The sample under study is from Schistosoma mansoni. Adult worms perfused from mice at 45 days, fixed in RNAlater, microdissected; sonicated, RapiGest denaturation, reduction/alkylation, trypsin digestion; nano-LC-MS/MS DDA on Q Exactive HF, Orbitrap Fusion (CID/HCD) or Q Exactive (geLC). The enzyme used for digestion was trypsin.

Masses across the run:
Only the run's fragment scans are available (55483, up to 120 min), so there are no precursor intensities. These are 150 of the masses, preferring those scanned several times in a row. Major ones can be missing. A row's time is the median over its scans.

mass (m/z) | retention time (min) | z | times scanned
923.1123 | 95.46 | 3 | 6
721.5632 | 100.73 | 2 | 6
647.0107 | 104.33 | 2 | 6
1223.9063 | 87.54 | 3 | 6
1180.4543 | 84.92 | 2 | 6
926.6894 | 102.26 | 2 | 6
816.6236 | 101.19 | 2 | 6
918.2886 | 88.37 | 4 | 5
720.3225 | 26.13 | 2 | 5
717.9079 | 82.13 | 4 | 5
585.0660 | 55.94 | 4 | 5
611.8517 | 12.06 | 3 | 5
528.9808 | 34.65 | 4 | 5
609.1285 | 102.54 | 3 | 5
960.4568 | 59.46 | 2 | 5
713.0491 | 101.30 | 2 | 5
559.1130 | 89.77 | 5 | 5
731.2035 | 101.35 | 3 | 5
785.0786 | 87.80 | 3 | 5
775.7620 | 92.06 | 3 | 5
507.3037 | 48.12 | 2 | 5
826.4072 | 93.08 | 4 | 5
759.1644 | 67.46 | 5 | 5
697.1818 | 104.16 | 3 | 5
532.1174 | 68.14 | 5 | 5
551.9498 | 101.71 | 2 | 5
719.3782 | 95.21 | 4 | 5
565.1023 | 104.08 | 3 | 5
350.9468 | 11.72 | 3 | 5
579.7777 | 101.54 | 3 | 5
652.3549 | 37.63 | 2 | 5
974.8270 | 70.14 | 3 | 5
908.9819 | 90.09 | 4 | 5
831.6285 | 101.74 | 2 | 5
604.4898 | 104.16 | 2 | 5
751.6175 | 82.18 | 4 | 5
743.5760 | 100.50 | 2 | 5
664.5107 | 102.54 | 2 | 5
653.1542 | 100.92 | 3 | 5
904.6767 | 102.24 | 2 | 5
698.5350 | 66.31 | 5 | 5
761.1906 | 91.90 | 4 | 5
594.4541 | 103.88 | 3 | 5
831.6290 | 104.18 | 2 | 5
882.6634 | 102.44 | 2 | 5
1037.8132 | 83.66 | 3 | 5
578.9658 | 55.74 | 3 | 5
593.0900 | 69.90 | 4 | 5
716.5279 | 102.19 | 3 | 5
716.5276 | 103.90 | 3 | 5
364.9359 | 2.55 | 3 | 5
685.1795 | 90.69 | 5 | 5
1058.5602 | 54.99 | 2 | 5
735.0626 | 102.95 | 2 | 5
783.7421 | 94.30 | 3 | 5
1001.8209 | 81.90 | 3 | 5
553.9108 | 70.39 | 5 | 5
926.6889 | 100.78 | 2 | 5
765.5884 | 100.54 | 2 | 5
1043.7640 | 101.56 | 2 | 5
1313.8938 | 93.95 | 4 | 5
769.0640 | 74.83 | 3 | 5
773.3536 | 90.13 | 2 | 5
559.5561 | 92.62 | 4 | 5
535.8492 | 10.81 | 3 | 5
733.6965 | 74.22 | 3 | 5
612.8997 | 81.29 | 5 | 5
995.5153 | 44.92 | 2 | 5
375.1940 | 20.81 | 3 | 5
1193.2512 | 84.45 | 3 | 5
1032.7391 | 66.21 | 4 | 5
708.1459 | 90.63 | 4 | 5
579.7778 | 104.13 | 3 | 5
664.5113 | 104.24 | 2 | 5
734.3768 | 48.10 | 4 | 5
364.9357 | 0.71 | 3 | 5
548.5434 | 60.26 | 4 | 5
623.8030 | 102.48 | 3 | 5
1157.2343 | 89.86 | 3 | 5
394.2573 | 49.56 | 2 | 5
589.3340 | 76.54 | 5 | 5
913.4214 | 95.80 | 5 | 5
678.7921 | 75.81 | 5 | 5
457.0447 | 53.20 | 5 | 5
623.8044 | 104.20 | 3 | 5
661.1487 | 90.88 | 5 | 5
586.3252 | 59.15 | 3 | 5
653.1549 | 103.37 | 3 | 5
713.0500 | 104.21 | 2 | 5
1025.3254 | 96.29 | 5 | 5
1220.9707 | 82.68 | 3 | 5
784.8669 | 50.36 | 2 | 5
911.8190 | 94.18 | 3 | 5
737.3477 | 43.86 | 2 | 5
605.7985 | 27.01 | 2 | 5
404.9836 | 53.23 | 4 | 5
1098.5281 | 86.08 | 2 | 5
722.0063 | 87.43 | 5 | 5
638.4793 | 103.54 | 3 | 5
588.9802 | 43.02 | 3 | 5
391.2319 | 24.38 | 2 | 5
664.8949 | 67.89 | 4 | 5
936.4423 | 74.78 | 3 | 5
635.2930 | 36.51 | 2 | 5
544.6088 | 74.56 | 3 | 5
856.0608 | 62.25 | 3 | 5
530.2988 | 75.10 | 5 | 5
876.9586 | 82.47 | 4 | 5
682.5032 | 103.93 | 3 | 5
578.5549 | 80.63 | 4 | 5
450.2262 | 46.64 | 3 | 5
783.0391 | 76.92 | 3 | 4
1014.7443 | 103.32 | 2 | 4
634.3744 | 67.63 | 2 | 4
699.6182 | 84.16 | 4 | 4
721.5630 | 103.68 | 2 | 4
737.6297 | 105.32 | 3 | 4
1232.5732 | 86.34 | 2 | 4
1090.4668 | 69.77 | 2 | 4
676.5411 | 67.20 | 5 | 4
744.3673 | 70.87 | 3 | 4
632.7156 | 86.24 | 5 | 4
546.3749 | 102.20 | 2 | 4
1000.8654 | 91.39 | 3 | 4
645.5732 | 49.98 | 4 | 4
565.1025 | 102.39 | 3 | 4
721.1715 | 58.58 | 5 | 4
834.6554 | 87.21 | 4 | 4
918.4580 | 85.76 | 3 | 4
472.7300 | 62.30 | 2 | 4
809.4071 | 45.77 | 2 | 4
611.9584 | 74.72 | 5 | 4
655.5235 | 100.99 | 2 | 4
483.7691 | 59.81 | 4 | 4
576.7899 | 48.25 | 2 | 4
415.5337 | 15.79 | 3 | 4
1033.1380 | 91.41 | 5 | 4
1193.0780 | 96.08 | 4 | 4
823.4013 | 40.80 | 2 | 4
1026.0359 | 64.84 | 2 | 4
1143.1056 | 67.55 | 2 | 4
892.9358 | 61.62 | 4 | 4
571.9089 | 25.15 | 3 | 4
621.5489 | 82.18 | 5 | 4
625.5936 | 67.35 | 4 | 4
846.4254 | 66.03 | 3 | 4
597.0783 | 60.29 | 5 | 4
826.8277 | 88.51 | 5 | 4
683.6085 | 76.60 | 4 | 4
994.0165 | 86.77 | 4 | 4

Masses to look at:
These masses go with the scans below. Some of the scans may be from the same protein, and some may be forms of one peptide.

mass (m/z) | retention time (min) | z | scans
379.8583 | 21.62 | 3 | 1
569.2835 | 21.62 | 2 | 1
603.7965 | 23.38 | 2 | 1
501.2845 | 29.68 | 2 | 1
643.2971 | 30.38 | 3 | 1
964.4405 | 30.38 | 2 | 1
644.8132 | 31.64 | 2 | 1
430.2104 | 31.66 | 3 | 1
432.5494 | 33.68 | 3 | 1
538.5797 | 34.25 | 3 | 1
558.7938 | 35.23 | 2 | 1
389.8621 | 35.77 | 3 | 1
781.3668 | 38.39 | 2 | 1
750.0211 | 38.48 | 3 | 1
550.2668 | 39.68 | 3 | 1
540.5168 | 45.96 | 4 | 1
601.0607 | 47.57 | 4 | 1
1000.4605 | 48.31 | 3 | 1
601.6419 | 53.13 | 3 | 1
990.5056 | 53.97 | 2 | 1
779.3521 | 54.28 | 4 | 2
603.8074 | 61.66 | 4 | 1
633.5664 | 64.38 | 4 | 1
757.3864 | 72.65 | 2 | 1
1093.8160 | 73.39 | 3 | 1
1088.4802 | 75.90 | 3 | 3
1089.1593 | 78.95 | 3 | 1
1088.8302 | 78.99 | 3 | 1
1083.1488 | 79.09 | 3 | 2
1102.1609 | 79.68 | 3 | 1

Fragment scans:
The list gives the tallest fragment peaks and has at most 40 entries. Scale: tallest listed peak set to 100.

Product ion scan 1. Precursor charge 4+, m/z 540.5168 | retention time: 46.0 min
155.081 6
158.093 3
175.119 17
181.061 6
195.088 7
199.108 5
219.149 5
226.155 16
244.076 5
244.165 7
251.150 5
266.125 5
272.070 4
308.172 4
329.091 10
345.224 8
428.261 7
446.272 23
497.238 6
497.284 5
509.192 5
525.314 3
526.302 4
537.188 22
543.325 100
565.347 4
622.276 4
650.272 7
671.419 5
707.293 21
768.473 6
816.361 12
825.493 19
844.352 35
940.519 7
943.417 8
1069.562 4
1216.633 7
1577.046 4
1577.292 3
Potential peptides:
* (-17.03)-QC(+57.02)GAHLGHVFEDGPKPTGLR, probability 99%
From: Peptide-methionine (R)-S-oxide reductase (A0A3Q0KSP6)
What each peak is: 155.081 (int GP), 158.093 (y_1-NH3), 175.119 (y_1), 195.088 (int GH), 199.108 (int PT), 226.155 (int PK), 244.076 (a_2), 251.150 (int HL), 266.125 (int GAH), 272.070 (b_2), 308.172 (int HLG), 329.091 (b_3), 345.224 (y_3), 428.261 (y_4-H2O), 446.272 (y_4), 509.192 (a_5), 525.314 (y_5-H2O), 526.302 (y_5-NH3), 537.188 (b_5), 543.325 (y_5), 622.276 (a_6), 650.272 (b_6), 671.419 (y_6), 707.293 (b_7), 768.473 (y_7), 816.361 (a_8), 825.493 (y_8), 844.352 (b_8), 940.519 (y_9), 943.417 (b_9), 1069.562 (y_10), 1216.633 (y_11)

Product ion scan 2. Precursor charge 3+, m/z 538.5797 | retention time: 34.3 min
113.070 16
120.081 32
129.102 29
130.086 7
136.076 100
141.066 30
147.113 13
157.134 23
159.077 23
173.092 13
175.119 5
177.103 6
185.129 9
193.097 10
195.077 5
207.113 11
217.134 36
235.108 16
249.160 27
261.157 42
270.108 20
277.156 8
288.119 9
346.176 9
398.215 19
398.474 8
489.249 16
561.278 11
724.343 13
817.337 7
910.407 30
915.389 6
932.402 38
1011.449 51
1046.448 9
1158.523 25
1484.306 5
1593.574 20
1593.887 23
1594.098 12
Potential peptides:
* GTEAPFTGEYYHNK, probability 99%
From: Peptide-methionine (R)-S-oxide reductase (A0A3Q0KSP6)
What each peak is: 120.081 (imm F), 129.102 (y_1-H2O), 130.086 (y_1-NH3), 136.076 (imm Y), 141.066 (b_2-H2O), 147.113 (y_1), 159.077 (b_2), 261.157 (y_2), 270.108 (b_3-H2O), 288.119 (b_3), 346.176 (int PFT), 398.215 (y_3), 561.278 (y_4), 724.343 (y_5), 910.407 (y_7), 1011.449 (y_8), 1158.523 (y_9)

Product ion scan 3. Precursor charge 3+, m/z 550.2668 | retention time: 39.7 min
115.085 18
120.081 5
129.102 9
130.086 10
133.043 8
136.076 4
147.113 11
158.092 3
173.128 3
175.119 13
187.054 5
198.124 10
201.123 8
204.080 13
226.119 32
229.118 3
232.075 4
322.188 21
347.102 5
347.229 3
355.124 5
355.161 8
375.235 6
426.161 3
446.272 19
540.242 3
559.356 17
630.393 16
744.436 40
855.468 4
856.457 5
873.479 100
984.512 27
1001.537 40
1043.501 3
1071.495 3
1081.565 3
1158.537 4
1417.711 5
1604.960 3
Potential peptides:
* C(+57.02)ADIEEDRLAESIK, probability 90%
From: Putative nuclear autoantigenic sperm protein (Nasp) (G4VNL6)
What each peak is: 129.102 (y_1-H2O), 130.086 (y_1-NH3), 133.043 (a_1), 147.113 (y_1), 204.080 (a_2), 232.075 (b_2), 322.188 (y_6-NH3^2), 347.102 (b_3), 347.229 (y_3), 1417.711 (y_12)

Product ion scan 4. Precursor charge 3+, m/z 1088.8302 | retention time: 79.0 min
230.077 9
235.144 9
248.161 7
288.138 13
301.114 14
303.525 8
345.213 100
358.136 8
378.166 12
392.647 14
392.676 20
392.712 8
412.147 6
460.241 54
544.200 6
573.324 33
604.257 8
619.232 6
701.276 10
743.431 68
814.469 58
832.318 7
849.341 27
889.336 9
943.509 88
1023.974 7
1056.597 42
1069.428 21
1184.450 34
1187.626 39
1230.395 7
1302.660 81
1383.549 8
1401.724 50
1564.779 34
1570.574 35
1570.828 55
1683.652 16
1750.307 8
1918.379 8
Potential peptides:
* VMGMGQNM(+15.99)GYDAQNDAYVDMIEAGIIDPTK with an M+1 precursor, probability 60%
* VMGMGQNMGYDAQNDAYVDM(+15.99)IEAGIIDPTK with an M+1 precursor, probability 25%
* anything else, probability 15%
From: Heat shock protein HSP60, putative (A0A3Q0KC41)
What each peak is (first sequence): 230.077 (int ND), 248.161 (y_2), 288.138 (b_3), 301.114 (int NDA), 345.213 (y_3), 358.136 (int QND), 378.166 (int YVD), 460.241 (y_4), 573.324 (y_5), 604.257 (b_6), 701.276 (b_7-NH3), 743.431 (y_7), 814.469 (y_8), 943.509 (y_9), 1056.597 (y_10), 1187.626 (y_11), 1302.660 (y_12), 1401.724 (y_13), 1564.779 (y_14)

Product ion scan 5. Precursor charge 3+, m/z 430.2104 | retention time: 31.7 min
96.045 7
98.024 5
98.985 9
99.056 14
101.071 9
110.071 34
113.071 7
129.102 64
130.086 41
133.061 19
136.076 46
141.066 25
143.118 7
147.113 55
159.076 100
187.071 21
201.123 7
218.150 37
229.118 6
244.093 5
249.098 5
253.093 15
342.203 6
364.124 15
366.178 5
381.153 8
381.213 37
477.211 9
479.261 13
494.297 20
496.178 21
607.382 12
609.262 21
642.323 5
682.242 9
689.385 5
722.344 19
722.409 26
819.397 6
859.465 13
Potential peptides:
* DADQHDILYAK, probability 99%
From: Kinesin light chain (A0A3Q0KB93)
What each peak is: 101.071 (imm Q), 110.071 (imm H), 129.102 (y_1-H2O), 130.086 (y_1-NH3), 136.076 (imm Y), 147.113 (y_1), 159.076 (a_2), 187.071 (b_2), 201.123 (y_2-NH3), 218.150 (y_2), 229.118 (int DI), 244.093 (int DQ), 253.093 (int HD), 342.203 (int DIL), 366.178 (int HDI), 381.153 (int DQH), 381.213 (y_3), 479.261 (int HDIL), 494.297 (y_4), 496.178 (int DQHD), 607.382 (y_5), 682.242 (b_6), 722.409 (y_6), 859.465 (y_7)

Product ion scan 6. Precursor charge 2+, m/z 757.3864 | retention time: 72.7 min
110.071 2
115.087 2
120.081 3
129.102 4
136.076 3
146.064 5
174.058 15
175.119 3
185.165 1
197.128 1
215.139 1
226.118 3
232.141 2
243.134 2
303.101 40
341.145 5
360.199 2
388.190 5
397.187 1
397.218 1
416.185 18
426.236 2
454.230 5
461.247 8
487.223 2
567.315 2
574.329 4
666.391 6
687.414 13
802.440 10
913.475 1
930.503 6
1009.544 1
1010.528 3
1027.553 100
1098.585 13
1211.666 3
Potential peptides:
* (+42.01)-MELAPQDLITQGR, probability 99%
From: Putative nuclear autoantigenic sperm protein (Nasp) (G4VNL6)
What each peak is: 146.064 (a_1), 174.058 (b_1), 175.119 (y_1), 197.128 (int IT-H2O), 215.139 (int IT), 226.118 (int PQ), 232.141 (y_2), 243.134 (int EL), 303.101 (b_2), 341.145 (int PQD), 360.199 (y_3), 388.190 (a_3), 416.185 (b_3), 454.230 (int PQDL), 461.247 (y_4), 487.223 (b_4), 567.315 (int PQDLI), 574.329 (y_5), 687.414 (y_6), 802.440 (y_7), 913.475 (y_8-NH3), 930.503 (y_8), 1009.544 (y_9-H2O), 1010.528 (y_9-NH3), 1027.553 (y_9), 1098.585 (y_10), 1211.666 (y_11)

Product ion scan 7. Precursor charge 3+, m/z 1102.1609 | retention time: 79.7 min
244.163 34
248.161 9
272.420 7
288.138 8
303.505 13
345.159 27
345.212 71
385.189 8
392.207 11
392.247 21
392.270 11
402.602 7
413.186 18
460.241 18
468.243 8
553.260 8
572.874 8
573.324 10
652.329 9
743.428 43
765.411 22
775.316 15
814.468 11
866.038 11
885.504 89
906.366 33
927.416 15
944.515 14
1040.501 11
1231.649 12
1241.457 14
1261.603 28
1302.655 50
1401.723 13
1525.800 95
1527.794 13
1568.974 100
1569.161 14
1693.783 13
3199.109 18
Potential peptides:
* (+57.02)-VMGMGQNMGYDAQNDAYVDMIEAGIIDPTK, probability 40%
* anything else, probability 60%
From: Heat shock protein HSP60, putative (A0A3Q0KC41), if the peptide is right
What each peak is: 248.161 (y_2), 288.138 (b_2), 345.159 (b_3), 345.212 (y_3), 460.241 (y_4), 573.324 (y_5), 743.428 (y_7), 775.316 (b_7), 814.468 (y_8), 906.366 (b_8), 1241.457 (b_11), 1302.655 (y_12), 1401.723 (y_13)

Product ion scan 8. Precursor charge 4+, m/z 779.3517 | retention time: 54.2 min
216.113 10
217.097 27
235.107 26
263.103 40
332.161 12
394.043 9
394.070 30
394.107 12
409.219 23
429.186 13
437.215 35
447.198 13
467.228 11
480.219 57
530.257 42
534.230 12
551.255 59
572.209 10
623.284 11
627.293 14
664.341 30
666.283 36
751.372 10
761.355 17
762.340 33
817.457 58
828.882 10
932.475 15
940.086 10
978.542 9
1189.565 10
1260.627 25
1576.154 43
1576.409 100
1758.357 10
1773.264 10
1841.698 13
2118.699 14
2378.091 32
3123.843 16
Potential peptides:
* FDSGSGWPSFYQVHGSN(+0.98)GRDDSQTNVIR, probability 55%
* anything else, probability 45%
From: Peptide-methionine (R)-S-oxide reductase (A0A3Q0KSP6), if the peptide is right
What each peak is: 235.107 (a_2), 263.103 (b_2), 332.161 (int PSF), 623.284 (int PSFYQ), 817.457 (y_7), 828.882 (y_15^2), 932.475 (y_8), 1189.565 (y_21^2), 1260.627 (y_11), 2378.091 (y_21)

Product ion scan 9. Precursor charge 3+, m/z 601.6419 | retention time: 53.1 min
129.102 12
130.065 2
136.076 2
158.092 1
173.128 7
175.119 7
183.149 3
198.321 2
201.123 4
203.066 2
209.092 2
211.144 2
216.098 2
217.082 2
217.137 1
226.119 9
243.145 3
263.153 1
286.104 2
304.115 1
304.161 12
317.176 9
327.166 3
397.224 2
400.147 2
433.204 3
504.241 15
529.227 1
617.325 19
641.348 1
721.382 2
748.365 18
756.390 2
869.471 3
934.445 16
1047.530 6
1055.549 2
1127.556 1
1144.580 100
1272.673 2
Potential peptides:
* ISDTNKPIWMLAEER, probability 99%
From: Kinesin light chain (A0A3Q0KB93)
What each peak is: 158.092 (y_1-NH3), 173.128 (a_2), 175.119 (y_1), 183.149 (int PI-CO), 201.123 (b_2), 203.066 (int SD), 211.144 (int PI), 216.098 (int TN), 217.082 (int DT), 243.145 (int NK), 286.104 (int SDT-H2O), 304.115 (int SDT), 304.161 (y_2), 397.224 (int PIW), 433.204 (y_3), 504.241 (y_4), 617.325 (y_5), 641.348 (int PIWML), 748.365 (y_6), 756.390 (b_7), 869.471 (b_8), 934.445 (y_7), 1047.530 (y_8), 1055.549 (b_9), 1127.556 (y_9-NH3), 1144.580 (y_9), 1272.673 (y_10)

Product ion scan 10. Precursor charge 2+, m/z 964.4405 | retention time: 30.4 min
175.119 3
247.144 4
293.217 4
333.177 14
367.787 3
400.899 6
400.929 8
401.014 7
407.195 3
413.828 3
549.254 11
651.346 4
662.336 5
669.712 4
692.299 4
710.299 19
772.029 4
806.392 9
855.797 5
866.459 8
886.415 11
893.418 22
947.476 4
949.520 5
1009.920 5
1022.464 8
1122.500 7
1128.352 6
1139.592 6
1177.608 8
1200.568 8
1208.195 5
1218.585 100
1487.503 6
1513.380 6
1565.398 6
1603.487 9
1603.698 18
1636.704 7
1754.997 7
Potential peptides:
* KYDSSEPVESSGLTDGEK, probability 99%
From: Kinesin light chain (A0A3Q0KB93)
What each peak is: 333.177 (y_3), 407.195 (b_3), 549.254 (y_5), 662.336 (y_6), 692.299 (b_6-H2O), 710.299 (b_6), 806.392 (y_8), 893.418 (y_9), 1022.464 (y_10), 1122.500 (b_10), 1200.568 (y_12-H2O), 1218.585 (y_12), 1636.704 (y_16)

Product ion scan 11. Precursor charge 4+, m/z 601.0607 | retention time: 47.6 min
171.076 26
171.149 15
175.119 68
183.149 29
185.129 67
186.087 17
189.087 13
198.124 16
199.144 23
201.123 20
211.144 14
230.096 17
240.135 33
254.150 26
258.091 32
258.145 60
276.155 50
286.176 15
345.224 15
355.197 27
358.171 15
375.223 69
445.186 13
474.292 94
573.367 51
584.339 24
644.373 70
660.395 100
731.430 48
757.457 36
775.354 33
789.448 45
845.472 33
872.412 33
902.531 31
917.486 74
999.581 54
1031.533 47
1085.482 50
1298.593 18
Potential peptides:
* ALSTPC(+57.02)YTIAHNAGVNASVVVEK, probability 90%
From: Heat shock protein HSP60, putative (A0A3Q0KC41)
What each peak is: 171.076 (int ST-H2O), 171.149 (int VV-CO), 185.129 (b_2), 186.087 (int NA), 189.087 (int ST), 199.144 (int VV), 201.123 (int LS), 230.096 (int PC(+57.02)-CO), 254.150 (b_3-H2O), 258.091 (int PC(+57.02)), 258.145 (y_2-H2O), 276.155 (y_2), 286.176 (int TIA), 355.197 (b_4-H2O), 375.223 (y_3), 474.292 (y_4), 660.395 (y_6), 731.430 (y_7), 845.472 (y_8)

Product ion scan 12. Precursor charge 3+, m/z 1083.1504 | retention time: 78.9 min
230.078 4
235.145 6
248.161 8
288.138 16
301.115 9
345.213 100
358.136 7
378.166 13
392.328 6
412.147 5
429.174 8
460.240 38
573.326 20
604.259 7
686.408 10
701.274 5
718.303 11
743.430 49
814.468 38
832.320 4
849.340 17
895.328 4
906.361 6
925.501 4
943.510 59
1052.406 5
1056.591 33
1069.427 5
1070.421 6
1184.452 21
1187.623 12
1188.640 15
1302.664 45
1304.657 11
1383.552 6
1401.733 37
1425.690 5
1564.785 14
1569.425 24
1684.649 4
Potential peptides:
* VMGMGQNMGYDAQNDAYVDMIEAGIIDPTK, probability 99%
From: Heat shock protein HSP60, putative (A0A3Q0KC41)
What each peak is: 230.078 (int ND), 248.161 (y_2), 288.138 (b_3), 301.115 (int NDA), 345.213 (y_3), 358.136 (int QND), 378.166 (int YVD), 429.174 (int DAQN), 460.240 (y_4), 573.326 (y_5), 604.259 (b_6), 686.408 (y_6), 701.274 (b_7-NH3), 718.303 (b_7), 743.430 (y_7), 814.468 (y_8), 832.320 (b_8-NH3), 849.340 (b_8), 906.361 (b_9), 925.501 (y_9-H2O), 943.510 (y_9), 1052.406 (b_10-NH3), 1056.591 (y_10), 1069.427 (b_10), 1184.452 (b_11), 1187.623 (y_11), 1302.664 (y_12), 1383.552 (b_13), 1401.733 (y_13), 1564.785 (y_14)

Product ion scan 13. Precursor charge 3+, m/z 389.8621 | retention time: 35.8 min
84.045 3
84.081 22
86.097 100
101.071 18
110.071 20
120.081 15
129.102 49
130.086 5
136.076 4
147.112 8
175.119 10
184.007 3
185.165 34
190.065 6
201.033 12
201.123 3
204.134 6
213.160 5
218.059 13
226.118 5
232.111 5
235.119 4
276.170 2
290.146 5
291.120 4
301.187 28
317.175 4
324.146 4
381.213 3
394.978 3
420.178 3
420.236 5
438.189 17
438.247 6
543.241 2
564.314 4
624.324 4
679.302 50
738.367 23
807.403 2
Potential peptides:
* GC(+57.02)VINWHPGK, probability 99%
From: Nucleosome assembly protein (A0A5K4F8R8)
What each peak is: 84.081 (imm K-NH3), 86.097 (imm L/I), 110.071 (imm H), 129.102 (y_1-H2O), 130.086 (y_1-NH3), 147.112 (y_1), 185.165 (int VI-CO), 190.065 (a_2), 204.134 (y_2), 213.160 (int VI), 218.059 (b_2), 235.119 (int HP), 301.187 (y_3), 324.146 (int WH), 420.236 (y_4-H2O), 438.189 (int NWH), 438.247 (y_4), 624.324 (y_5), 738.367 (y_6)

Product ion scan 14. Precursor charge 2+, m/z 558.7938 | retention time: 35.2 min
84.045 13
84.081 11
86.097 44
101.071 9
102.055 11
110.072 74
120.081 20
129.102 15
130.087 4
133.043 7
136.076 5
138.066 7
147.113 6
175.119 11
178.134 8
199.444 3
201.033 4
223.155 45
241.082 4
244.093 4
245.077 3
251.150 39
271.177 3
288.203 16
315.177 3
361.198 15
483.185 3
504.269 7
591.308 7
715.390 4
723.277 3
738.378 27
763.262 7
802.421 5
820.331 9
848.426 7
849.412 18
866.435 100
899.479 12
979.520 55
Potential peptides:
* HLQFSSELR, probability 99%
From: Kinesin light chain (A0A3Q0KB93)
What each peak is: 84.045 (imm E-H2O), 86.097 (imm L/I), 101.071 (imm Q), 102.055 (imm E), 110.072 (imm H), 120.081 (imm F), 175.119 (y_1), 223.155 (a_2), 251.150 (b_2), 271.177 (y_2-NH3), 288.203 (y_2), 361.198 (b_3-H2O), 591.308 (y_5), 738.378 (y_6), 848.426 (y_7-H2O), 849.412 (y_7-NH3), 866.435 (y_7), 979.520 (y_8)

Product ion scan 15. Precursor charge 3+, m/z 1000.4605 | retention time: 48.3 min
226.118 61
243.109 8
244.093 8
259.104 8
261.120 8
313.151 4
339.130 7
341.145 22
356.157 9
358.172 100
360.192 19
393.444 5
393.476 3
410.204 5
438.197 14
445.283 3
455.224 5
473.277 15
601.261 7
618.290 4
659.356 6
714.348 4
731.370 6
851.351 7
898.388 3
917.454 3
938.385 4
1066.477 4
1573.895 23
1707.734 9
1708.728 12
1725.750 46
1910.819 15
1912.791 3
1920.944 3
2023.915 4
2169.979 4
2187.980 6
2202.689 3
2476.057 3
Potential peptides:
* SGNPVYLWPEGSDHEVSKPDSSSSVPQN, probability 90%
From: Troponin I (TnI), putative (A0A3Q0KDP5)
What each peak is: 226.118 (int PQ), 243.109 (y_2-H2O), 244.093 (y_2-NH3), 259.104 (b_3), 261.120 (y_2), 339.130 (b_4-NH3), 341.145 (y_3-NH3), 356.157 (b_4), 358.172 (y_3), 360.192 (int PVY), 438.197 (b_5-NH3), 455.224 (b_5), 473.277 (int PVYL), 601.261 (b_6-NH3), 618.290 (b_6), 659.356 (int PVYLW), 714.348 (b_7-NH3), 731.370 (b_7), 917.454 (b_8)

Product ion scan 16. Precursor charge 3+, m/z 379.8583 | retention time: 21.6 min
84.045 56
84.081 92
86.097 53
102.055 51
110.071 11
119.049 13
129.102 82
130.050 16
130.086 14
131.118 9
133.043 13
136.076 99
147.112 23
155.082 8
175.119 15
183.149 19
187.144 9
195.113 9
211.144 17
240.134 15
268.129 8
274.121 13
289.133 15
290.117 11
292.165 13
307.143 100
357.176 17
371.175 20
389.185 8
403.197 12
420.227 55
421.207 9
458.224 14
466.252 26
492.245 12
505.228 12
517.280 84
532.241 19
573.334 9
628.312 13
Potential peptides:
* YKEAEPLC(+57.02)K, probability 99%
From: Kinesin light chain (A0A3Q0KB93)
What each peak is: 84.045 (imm E-H2O), 84.081 (imm K-NH3), 86.097 (imm L/I), 102.055 (imm E), 129.102 (y_1-H2O), 130.086 (y_1-NH3), 133.043 (imm C(cam)), 136.076 (imm Y), 147.112 (y_1), 183.149 (int PL-CO), 211.144 (int PL), 274.121 (int LC(+57.02)), 289.133 (y_2-H2O), 290.117 (y_2-NH3), 292.165 (b_2), 307.143 (y_2), 371.175 (int PLC(+57.02)), 403.197 (b_3-H2O), 420.227 (y_3), 421.207 (b_3), 458.224 (int KEAE), 492.245 (b_4), 517.280 (y_4), 628.312 (y_5-H2O)

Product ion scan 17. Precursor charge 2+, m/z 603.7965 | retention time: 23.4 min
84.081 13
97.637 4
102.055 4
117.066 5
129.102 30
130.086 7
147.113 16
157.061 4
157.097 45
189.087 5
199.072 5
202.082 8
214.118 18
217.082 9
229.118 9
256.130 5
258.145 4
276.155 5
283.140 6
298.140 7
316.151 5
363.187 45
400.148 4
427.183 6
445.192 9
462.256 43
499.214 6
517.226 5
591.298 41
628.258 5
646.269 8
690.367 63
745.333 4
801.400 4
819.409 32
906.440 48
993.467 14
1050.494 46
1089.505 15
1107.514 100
Potential peptides:
* VGGSSEVEVSEK, probability 99%
From: Heat shock protein HSP60, putative (A0A3Q0KC41)
What each peak is: 84.081 (imm K-NH3), 102.055 (imm E), 129.102 (a_2), 130.086 (y_1-NH3), 147.113 (y_1), 157.097 (b_2), 189.087 (int SE-CO), 199.072 (int SE-H2O), 202.082 (int GGS), 214.118 (b_3), 217.082 (int SE), 229.118 (int EV), 258.145 (y_2-H2O), 276.155 (y_2), 283.140 (b_4-H2O), 298.140 (int SEV-H2O), 316.151 (int SEV), 363.187 (y_3), 445.192 (int SEVE), 462.256 (y_4), 499.214 (b_6-H2O), 517.226 (b_6), 591.298 (y_5), 690.367 (y_6), 745.333 (b_8), 801.400 (y_7-H2O), 819.409 (y_7), 906.440 (y_8), 993.467 (y_9), 1050.494 (y_10), 1089.505 (y_11-H2O), 1107.514 (y_11)

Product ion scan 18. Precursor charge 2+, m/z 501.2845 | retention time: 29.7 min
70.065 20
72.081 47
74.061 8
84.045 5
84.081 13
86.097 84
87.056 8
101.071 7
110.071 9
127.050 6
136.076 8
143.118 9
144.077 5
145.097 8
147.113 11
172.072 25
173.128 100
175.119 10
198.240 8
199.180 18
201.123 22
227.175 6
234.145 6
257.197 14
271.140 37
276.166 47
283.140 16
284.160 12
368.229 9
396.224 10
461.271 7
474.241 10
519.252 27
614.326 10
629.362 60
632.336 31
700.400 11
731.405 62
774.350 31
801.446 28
Potential peptides:
* SITAPANISK, probability 99%
From: Troponin I (TnI), putative (A0A3Q0KDP5)
What each peak is: 70.065 (imm P), 74.061 (imm T), 84.081 (imm K-NH3), 86.097 (imm L/I), 87.056 (imm N), 147.113 (y_1), 173.128 (a_2), 201.123 (b_2), 234.145 (y_2), 283.140 (int PAN), 284.160 (b_3-H2O), 396.224 (int PANI), 461.271 (y_4), 629.362 (y_6), 700.400 (y_7), 801.446 (y_8)
Probable co-eluting peptide: NGVVLGADTR, 2+, precursor 501.27. Ions: 172.072 (b_2), 175.119 (y_1), 271.140 (b_3), 276.166 (y_2), 519.252 (y_5), 632.336 (y_6), 731.405 (y_7)

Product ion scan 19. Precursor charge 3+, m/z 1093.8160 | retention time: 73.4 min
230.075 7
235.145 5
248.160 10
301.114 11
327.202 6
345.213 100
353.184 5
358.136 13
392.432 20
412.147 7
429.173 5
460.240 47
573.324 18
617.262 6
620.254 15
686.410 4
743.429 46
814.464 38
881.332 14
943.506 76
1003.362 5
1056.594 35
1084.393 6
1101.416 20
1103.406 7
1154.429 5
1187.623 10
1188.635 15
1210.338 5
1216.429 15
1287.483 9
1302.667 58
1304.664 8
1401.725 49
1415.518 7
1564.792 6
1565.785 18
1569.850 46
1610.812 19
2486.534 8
Compared with scan 12, this peptide measures about 32.00 Da heavier. Recurring here: scan 12's y_7, y_8, y_9, y_10, y_11, y_12, y_13 and y_14. Moved by the same mass: that scan's b_8 to 881.332, b_10 to 1101.416, b_11 to 1216.429.
Potential peptides:
* VMGM(+15.99)GQNM(+15.99)GYDAQNDAYVDMIEAGIIDPTK, probability 50%
* VM(+15.99)GMGQNM(+15.99)GYDAQNDAYVDMIEAGIIDPTK, probability 45%
From: Heat shock protein HSP60, putative (A0A3Q0KC41)
What each peak is (first sequence): 230.075 (int ND), 248.160 (y_2), 301.114 (int NDA), 327.202 (y_3-H2O), 345.213 (y_3), 358.136 (int QND), 429.173 (int DAQN), 460.240 (y_4), 573.324 (y_5), 620.254 (b_6), 686.410 (y_6), 743.429 (y_7), 814.464 (y_8), 881.332 (b_8), 943.506 (y_9), 1056.594 (y_10), 1084.393 (b_10-NH3), 1101.416 (b_10), 1187.623 (y_11), 1216.429 (b_11), 1287.483 (b_12), 1302.667 (y_12), 1401.725 (y_13), 1564.792 (y_14)

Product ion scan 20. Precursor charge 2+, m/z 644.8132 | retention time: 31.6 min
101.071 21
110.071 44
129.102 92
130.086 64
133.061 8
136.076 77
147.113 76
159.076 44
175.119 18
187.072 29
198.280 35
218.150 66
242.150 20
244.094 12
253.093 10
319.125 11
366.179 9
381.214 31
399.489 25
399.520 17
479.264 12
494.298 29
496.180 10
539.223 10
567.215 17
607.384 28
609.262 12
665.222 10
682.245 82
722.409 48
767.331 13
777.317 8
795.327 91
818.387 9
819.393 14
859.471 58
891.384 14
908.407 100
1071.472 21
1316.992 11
The same neutral mass as scan 5, at another charge and at about the same time. The peaks in common include that scan's b_6, y_1, y_2, y_3, y_4, y_5, y_6 and y_7.
Potential peptides:
* DADQHDILYAK, probability 99%
From: Kinesin light chain (A0A3Q0KB93)
What each peak is: 101.071 (imm Q), 110.071 (imm H), 129.102 (y_1-H2O), 130.086 (y_1-NH3), 136.076 (imm Y), 147.113 (y_1), 159.076 (a_2), 187.072 (b_2), 218.150 (y_2), 244.094 (int DQ), 253.093 (int HD), 366.179 (int HDI), 381.214 (y_3), 479.264 (int HDIL), 494.298 (y_4), 496.180 (int DQHD), 539.223 (a_5), 567.215 (b_5), 607.384 (y_5), 665.222 (b_6-NH3), 682.245 (b_6), 722.409 (y_6), 767.331 (a_7), 777.317 (b_7-H2O), 795.327 (b_7), 859.471 (y_7), 891.384 (b_8-NH3), 908.407 (b_8), 1071.472 (b_9)

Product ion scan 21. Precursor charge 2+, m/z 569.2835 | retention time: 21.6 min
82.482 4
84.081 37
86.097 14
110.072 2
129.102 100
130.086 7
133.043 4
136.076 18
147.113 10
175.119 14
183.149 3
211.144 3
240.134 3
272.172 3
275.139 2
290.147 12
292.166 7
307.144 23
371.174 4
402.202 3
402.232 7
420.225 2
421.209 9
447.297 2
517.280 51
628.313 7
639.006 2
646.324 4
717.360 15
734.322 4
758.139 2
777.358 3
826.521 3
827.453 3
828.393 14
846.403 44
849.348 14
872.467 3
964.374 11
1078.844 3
The same neutral mass as scan 16, at another charge and at about the same time. The peaks in common include that scan's b_2, b_3, y_1, y_2, y_3 and y_4.
Potential peptides:
* YKEAEPLC(+57.02)K, probability 99%
From: Kinesin light chain (A0A3Q0KB93)
What each peak is: 84.081 (imm K-NH3), 86.097 (imm L/I), 129.102 (y_1-H2O), 130.086 (y_1-NH3), 133.043 (imm C(cam)), 136.076 (imm Y), 147.113 (y_1), 183.149 (int PL-CO), 211.144 (int PL), 275.139 (b_2-NH3), 292.166 (b_2), 307.144 (y_2), 371.174 (int PLC(+57.02)), 420.225 (y_3), 421.209 (b_3), 517.280 (y_4), 628.313 (y_5-H2O), 646.324 (y_5), 717.360 (y_6), 828.393 (y_7-H2O), 846.403 (y_7)

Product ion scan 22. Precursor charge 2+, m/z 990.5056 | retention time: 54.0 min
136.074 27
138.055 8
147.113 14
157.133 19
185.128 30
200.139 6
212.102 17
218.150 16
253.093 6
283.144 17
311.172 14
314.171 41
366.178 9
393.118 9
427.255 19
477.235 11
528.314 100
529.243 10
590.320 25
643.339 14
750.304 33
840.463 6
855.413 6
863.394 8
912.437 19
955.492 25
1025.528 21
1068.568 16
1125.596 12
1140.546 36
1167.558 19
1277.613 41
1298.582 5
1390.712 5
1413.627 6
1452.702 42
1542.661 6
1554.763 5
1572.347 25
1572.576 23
Potential peptides:
* ALEIYIHDLGPDDPNVAK, probability 99%
From: Kinesin light chain (A0A3Q0KB93)
What each peak is: 136.074 (imm Y), 147.113 (y_1), 157.133 (a_2), 185.128 (b_2), 200.139 (y_2-H2O), 212.102 (int PN), 218.150 (y_2), 253.093 (int HD), 311.172 (int PNV), 314.171 (b_3), 366.178 (int IHD), 427.255 (b_4), 528.314 (y_5), 529.243 (int YIHD), 590.320 (b_5), 643.339 (y_6), 840.463 (b_7), 855.413 (y_8), 912.437 (y_9), 955.492 (b_8), 1025.528 (y_10), 1068.568 (b_9), 1125.596 (b_10), 1140.546 (y_11), 1277.613 (y_12), 1452.702 (b_13)

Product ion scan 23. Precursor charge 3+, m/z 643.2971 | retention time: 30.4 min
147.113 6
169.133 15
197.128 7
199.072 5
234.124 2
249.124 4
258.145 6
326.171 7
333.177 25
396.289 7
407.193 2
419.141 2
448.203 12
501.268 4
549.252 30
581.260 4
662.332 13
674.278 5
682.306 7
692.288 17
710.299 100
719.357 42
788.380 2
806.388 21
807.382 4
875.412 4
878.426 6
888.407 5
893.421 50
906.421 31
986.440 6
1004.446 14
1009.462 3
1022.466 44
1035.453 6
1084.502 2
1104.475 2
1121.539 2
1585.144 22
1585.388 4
Same neutral mass as scan 10, in a different charge state and at about the same time. Recurring here: that scan's b_3, b_6, y_3, y_5, y_6, y_8, y_9 and y_10.
Potential peptides:
* KYDSSEPVESSGLTDGEK, probability 99%
From: Kinesin light chain (A0A3Q0KB93)
What each peak is: 147.113 (y_1), 169.133 (int PV-CO), 197.128 (int PV), 258.145 (y_2-H2O), 326.171 (int EPV), 333.177 (y_3), 407.193 (b_3), 419.141 (int DSSE), 448.203 (y_4), 549.252 (y_5), 581.260 (b_5), 662.332 (y_6), 682.306 (a_6), 692.288 (b_6-H2O), 710.299 (b_6), 719.357 (y_7), 788.380 (y_8-H2O), 806.388 (y_8), 875.412 (y_9-H2O), 878.426 (a_8), 888.407 (b_8-H2O), 893.421 (y_9), 906.421 (b_8), 1004.446 (y_10-H2O), 1022.466 (y_10), 1104.475 (b_10-H2O), 1121.539 (y_11)

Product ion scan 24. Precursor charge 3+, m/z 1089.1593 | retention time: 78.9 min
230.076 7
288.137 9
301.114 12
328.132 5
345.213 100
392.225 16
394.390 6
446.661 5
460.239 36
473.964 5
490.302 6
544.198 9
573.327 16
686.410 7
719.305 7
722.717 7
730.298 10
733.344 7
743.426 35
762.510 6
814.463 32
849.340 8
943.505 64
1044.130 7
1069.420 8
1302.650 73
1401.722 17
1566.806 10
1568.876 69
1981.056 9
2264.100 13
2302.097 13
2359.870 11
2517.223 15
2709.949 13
Potential peptides:
* VMGMGQNM(+15.99)GYDAQNDAYVDMIEAGIIDPTK with an M+2 precursor, probability 50%
* VMGM(+15.99)GQNMGYDAQNDAYVDMIEAGIIDPTK with an M+2 precursor, probability 30%
* VM(+15.99)GMGQNMGYDAQNDAYVDMIEAGIIDPTK with an M+2 precursor, probability 5%
* anything else, probability 15%
From: Heat shock protein HSP60, putative (A0A3Q0KC41)
What each peak is (first sequence): 230.076 (int ND), 288.137 (b_3), 301.114 (int NDA), 345.213 (y_3), 460.239 (y_4), 573.327 (y_5), 686.410 (y_6), 743.426 (y_7), 814.463 (y_8), 943.505 (y_9), 1302.650 (y_12), 1401.722 (y_13)

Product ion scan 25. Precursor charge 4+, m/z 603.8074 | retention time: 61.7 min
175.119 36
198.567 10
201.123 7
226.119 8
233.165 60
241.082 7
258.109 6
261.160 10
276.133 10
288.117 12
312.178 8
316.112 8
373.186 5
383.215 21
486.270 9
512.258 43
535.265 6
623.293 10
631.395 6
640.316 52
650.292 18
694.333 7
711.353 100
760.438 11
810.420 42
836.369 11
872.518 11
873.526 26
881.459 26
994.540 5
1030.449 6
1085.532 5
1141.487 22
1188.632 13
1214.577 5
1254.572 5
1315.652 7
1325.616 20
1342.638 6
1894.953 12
Potential peptides:
* LFQENSWLRDELAVAQEAHR, probability 99%
From: Kinesin light chain (A0A3Q0KB93)
What each peak is: 175.119 (y_1), 233.165 (a_2), 258.109 (int QE), 261.160 (b_2), 276.133 (int FQ), 312.178 (y_2), 383.215 (y_3), 512.258 (y_4), 623.293 (y_5-NH3), 640.316 (y_5), 694.333 (y_6-NH3), 711.353 (y_6), 810.420 (y_7), 881.459 (y_8), 994.540 (y_9), 1894.953 (y_16)

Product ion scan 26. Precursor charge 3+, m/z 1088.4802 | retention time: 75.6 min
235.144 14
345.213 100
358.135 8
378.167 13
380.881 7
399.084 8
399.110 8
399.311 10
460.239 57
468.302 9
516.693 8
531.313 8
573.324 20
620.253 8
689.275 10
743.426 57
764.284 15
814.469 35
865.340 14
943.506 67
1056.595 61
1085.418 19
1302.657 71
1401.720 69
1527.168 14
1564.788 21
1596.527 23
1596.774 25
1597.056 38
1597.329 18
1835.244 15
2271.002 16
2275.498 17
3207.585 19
Potential peptides:
* VMGM(+15.99)GQNMGYDAQNDAYVDMIEAGIIDPTK, probability 45%
* VM(+15.99)GMGQNMGYDAQNDAYVDMIEAGIIDPTK, probability 40%
* VMGMGQNM(+15.99)GYDAQNDAYVDMIEAGIIDPTK, probability 5%
From: Heat shock protein HSP60, putative (A0A3Q0KC41)
What each peak is (first sequence): 345.213 (y_3), 358.135 (int QND), 378.167 (int YVD), 460.239 (y_4), 573.324 (y_5), 620.253 (b_6), 743.426 (y_7), 814.469 (y_8), 865.340 (b_8), 943.506 (y_9), 1056.595 (y_10), 1085.418 (b_10), 1302.657 (y_12), 1401.720 (y_13), 1564.788 (y_14)

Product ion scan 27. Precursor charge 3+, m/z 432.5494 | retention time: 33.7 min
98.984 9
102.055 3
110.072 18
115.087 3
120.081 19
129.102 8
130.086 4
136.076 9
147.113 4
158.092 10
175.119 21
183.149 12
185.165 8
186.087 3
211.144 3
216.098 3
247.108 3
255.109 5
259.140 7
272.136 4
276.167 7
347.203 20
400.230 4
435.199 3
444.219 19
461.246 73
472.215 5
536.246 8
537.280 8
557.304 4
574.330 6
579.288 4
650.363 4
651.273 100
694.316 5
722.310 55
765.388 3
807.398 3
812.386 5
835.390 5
Potential peptides:
* DRYTDALNATR, probability 99%
From: Heat shock protein HSP60, putative (A0A3Q0KC41)
What each peak is: 136.076 (imm Y), 158.092 (y_1-NH3), 175.119 (y_1), 186.087 (int NA), 255.109 (b_2-NH3), 259.140 (y_2-NH3), 272.136 (b_2), 276.167 (y_2), 347.203 (y_3), 435.199 (b_3), 444.219 (y_4-NH3), 461.246 (y_4), 536.246 (b_4), 557.304 (y_5-NH3), 574.330 (y_5), 651.273 (b_5), 694.316 (a_6), 722.310 (b_6), 807.398 (a_7), 835.390 (b_7)

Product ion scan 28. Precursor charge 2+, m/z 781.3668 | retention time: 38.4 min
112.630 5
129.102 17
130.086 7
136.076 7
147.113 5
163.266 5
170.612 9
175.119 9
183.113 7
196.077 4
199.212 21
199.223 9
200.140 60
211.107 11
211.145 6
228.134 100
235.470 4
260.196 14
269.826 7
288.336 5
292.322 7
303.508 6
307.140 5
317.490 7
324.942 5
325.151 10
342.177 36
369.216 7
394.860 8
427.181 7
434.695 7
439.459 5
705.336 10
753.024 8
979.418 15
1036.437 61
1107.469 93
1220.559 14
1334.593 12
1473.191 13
Potential peptides:
* NLNLAGNC(+57.02)SNDELK, probability 99%
From: Cell polarity protein (A0A3Q0KRM4)
What each peak is: 129.102 (y_1-H2O), 130.086 (y_1-NH3), 147.113 (y_1), 200.140 (a_2), 211.107 (b_2-NH3), 228.134 (b_2), 260.196 (y_2), 325.151 (b_3-NH3), 342.177 (b_3), 705.336 (y_6), 979.418 (y_8), 1036.437 (y_9), 1107.469 (y_10), 1220.559 (y_11), 1334.593 (y_12)

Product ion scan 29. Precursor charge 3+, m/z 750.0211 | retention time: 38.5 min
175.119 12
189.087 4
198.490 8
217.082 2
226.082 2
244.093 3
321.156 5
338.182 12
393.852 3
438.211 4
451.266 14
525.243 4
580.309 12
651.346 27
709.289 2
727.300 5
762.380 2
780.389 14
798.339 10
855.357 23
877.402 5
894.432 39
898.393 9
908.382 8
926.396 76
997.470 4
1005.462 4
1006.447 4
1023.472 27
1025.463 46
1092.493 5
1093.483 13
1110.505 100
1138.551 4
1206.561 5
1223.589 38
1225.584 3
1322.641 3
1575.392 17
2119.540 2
Potential peptides:
* AQTHSSGEGAVLSENEAEIYR, probability 99%
From: Troponin I (TnI), putative (A0A3Q0KDP5)
What each peak is: 175.119 (y_1), 189.087 (int SE-CO), 217.082 (int SE), 226.082 (int EN-H2O), 244.093 (int EN), 321.156 (y_2-NH3), 338.182 (y_2), 438.211 (b_4), 451.266 (y_3), 525.243 (b_5), 580.309 (y_4), 651.346 (y_5), 762.380 (y_6-H2O), 780.389 (y_6), 798.339 (b_8), 855.357 (b_9), 877.402 (y_7-NH3), 894.432 (y_7), 908.382 (b_10-H2O), 926.396 (b_10), 997.470 (a_11), 1005.462 (y_8-H2O), 1006.447 (y_8-NH3), 1023.472 (y_8), 1025.463 (b_11), 1092.493 (y_9-H2O), 1093.483 (y_9-NH3), 1110.505 (y_9), 1138.551 (b_12), 1206.561 (y_10-NH3), 1223.589 (y_10), 1225.584 (b_13)

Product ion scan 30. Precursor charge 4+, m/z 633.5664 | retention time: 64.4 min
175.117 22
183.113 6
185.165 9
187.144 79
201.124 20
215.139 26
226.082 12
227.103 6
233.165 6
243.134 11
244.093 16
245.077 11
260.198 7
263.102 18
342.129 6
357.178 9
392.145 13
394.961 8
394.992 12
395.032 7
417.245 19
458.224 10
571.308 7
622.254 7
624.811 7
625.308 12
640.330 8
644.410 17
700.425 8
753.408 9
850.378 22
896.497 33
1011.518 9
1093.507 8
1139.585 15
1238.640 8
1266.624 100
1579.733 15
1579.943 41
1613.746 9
Potential peptides:
* TLENISLFDEMVQDHDRDILK, probability 99%
From: Nucleosome assembly protein (A0A5K4F8R8)
What each peak is: 187.144 (y_3^2), 215.139 (b_2), 260.198 (y_2), 357.178 (int LEN), 392.145 (int FDE), 458.224 (b_4), 571.308 (b_5), 625.308 (y_15^3), 640.330 (b_6-H2O), 644.410 (y_5), 753.408 (b_7-H2O), 896.497 (y_7), 1011.518 (y_8), 1139.585 (y_9), 1238.640 (y_10), 1613.746 (y_13)

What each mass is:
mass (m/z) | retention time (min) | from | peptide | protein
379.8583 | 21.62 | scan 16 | YKEAEPLC(+57.02)K | Kinesin light chain (A0A3Q0KB93)
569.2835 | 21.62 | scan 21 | YKEAEPLC(+57.02)K | Kinesin light chain (A0A3Q0KB93)
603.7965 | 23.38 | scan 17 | VGGSSEVEVSEK | Heat shock protein HSP60, putative (A0A3Q0KC41)
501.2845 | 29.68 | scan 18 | SITAPANISK | Troponin I (TnI), putative (A0A3Q0KDP5)
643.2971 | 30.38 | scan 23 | KYDSSEPVESSGLTDGEK | Kinesin light chain (A0A3Q0KB93)
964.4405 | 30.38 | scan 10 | KYDSSEPVESSGLTDGEK | Kinesin light chain (A0A3Q0KB93)
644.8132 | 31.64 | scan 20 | DADQHDILYAK | Kinesin light chain (A0A3Q0KB93)
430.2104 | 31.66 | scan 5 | DADQHDILYAK | Kinesin light chain (A0A3Q0KB93)
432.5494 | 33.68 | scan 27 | DRYTDALNATR | Heat shock protein HSP60, putative (A0A3Q0KC41)
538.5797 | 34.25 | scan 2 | GTEAPFTGEYYHNK | Peptide-methionine (R)-S-oxide reductase (A0A3Q0KSP6)
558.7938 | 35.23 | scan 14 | HLQFSSELR | Kinesin light chain (A0A3Q0KB93)
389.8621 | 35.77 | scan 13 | GC(+57.02)VINWHPGK | Nucleosome assembly protein (A0A5K4F8R8)
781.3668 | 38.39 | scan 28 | NLNLAGNC(+57.02)SNDELK | Cell polarity protein (A0A3Q0KRM4)
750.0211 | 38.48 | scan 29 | AQTHSSGEGAVLSENEAEIYR | Troponin I (TnI), putative (A0A3Q0KDP5)
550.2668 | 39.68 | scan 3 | C(+57.02)ADIEEDRLAESIK | Putative nuclear autoantigenic sperm protein (Nasp) (G4VNL6)
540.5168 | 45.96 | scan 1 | (-17.03)-QC(+57.02)GAHLGHVFEDGPKPTGLR | Peptide-methionine (R)-S-oxide reductase (A0A3Q0KSP6)
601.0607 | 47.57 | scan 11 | ALSTPC(+57.02)YTIAHNAGVNASVVVEK | Heat shock protein HSP60, putative (A0A3Q0KC41)
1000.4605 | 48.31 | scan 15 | SGNPVYLWPEGSDHEVSKPDSSSSVPQN | Troponin I (TnI), putative (A0A3Q0KDP5)
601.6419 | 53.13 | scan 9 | ISDTNKPIWMLAEER | Kinesin light chain (A0A3Q0KB93)
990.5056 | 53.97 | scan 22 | ALEIYIHDLGPDDPNVAK | Kinesin light chain (A0A3Q0KB93)
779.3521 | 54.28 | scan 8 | FDSGSGWPSFYQVHGSN(+0.98)GRDDSQTNVIR (uncertain) | Peptide-methionine (R)-S-oxide reductase (A0A3Q0KSP6), if the peptide is right
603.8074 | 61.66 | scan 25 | LFQENSWLRDELAVAQEAHR | Kinesin light chain (A0A3Q0KB93)
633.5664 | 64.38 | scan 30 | TLENISLFDEMVQDHDRDILK | Nucleosome assembly protein (A0A5K4F8R8)
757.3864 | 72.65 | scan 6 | (+42.01)-MELAPQDLITQGR | Putative nuclear autoantigenic sperm protein (Nasp) (G4VNL6)
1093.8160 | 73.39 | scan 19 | VMGM(+15.99)GQNM(+15.99)GYDAQNDAYVDMIEAGIIDPTK (site uncertain) | Heat shock protein HSP60, putative (A0A3Q0KC41)
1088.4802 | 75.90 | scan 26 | VMGM(+15.99)GQNMGYDAQNDAYVDMIEAGIIDPTK (site uncertain) | Heat shock protein HSP60, putative (A0A3Q0KC41)
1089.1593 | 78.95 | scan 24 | VMGMGQNM(+15.99)GYDAQNDAYVDMIEAGIIDPTK with an M+2 precursor (site uncertain) | Heat shock protein HSP60, putative (A0A3Q0KC41)
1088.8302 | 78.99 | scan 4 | VMGMGQNM(+15.99)GYDAQNDAYVDMIEAGIIDPTK with an M+1 precursor (site uncertain) | Heat shock protein HSP60, putative (A0A3Q0KC41)
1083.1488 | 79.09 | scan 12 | VMGMGQNMGYDAQNDAYVDMIEAGIIDPTK | Heat shock protein HSP60, putative (A0A3Q0KC41)
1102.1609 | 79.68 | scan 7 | (+57.02)-VMGMGQNMGYDAQNDAYVDMIEAGIIDPTK (only a guess) | Heat shock protein HSP60, putative (A0A3Q0KC41), if the peptide is right

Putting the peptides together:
- Scans 1 and 2: 2 peptides of Peptide-methionine (R)-S-oxide reductase (A0A3Q0KSP6). These scans cover residues 43-56 and 121-140 of its 154 residues. Scan 8 may belong here too.
- Scans 3 and 6: 2 peptides of Putative nuclear autoantigenic sperm protein (Nasp) (G4VNL6). These scans cover residues 1-13 and 349-362 of its 435 residues.
- Scans 4, 11, 12, 17, 19, 24, 26 and 27: 4 peptides of Heat shock protein HSP60, putative (A0A3Q0KC41). These scans cover residues 404-415, 417-427 and 469-521 of its 572 residues. Scan 7 may belong here too.
- Scans 5, 9, 10, 14, 16, 20, 21, 22, 23 and 25: 7 peptides of Kinesin light chain (A0A3Q0KB93). These scans cover residues 52-62, 109-128, 143-169, 314-322, 366-383 and 420-434 of its 517 residues.
- Scans 13 and 30: 2 peptides of Nucleosome assembly protein (A0A5K4F8R8). These scans cover residues 148-168 and 230-239 of its 386 residues.
- Scans 15, 18 and 29: 3 peptides of Troponin I (TnI), putative (A0A3Q0KDP5). These scans cover residues 360-369, 561-581 and 878-905 of its 905 residues.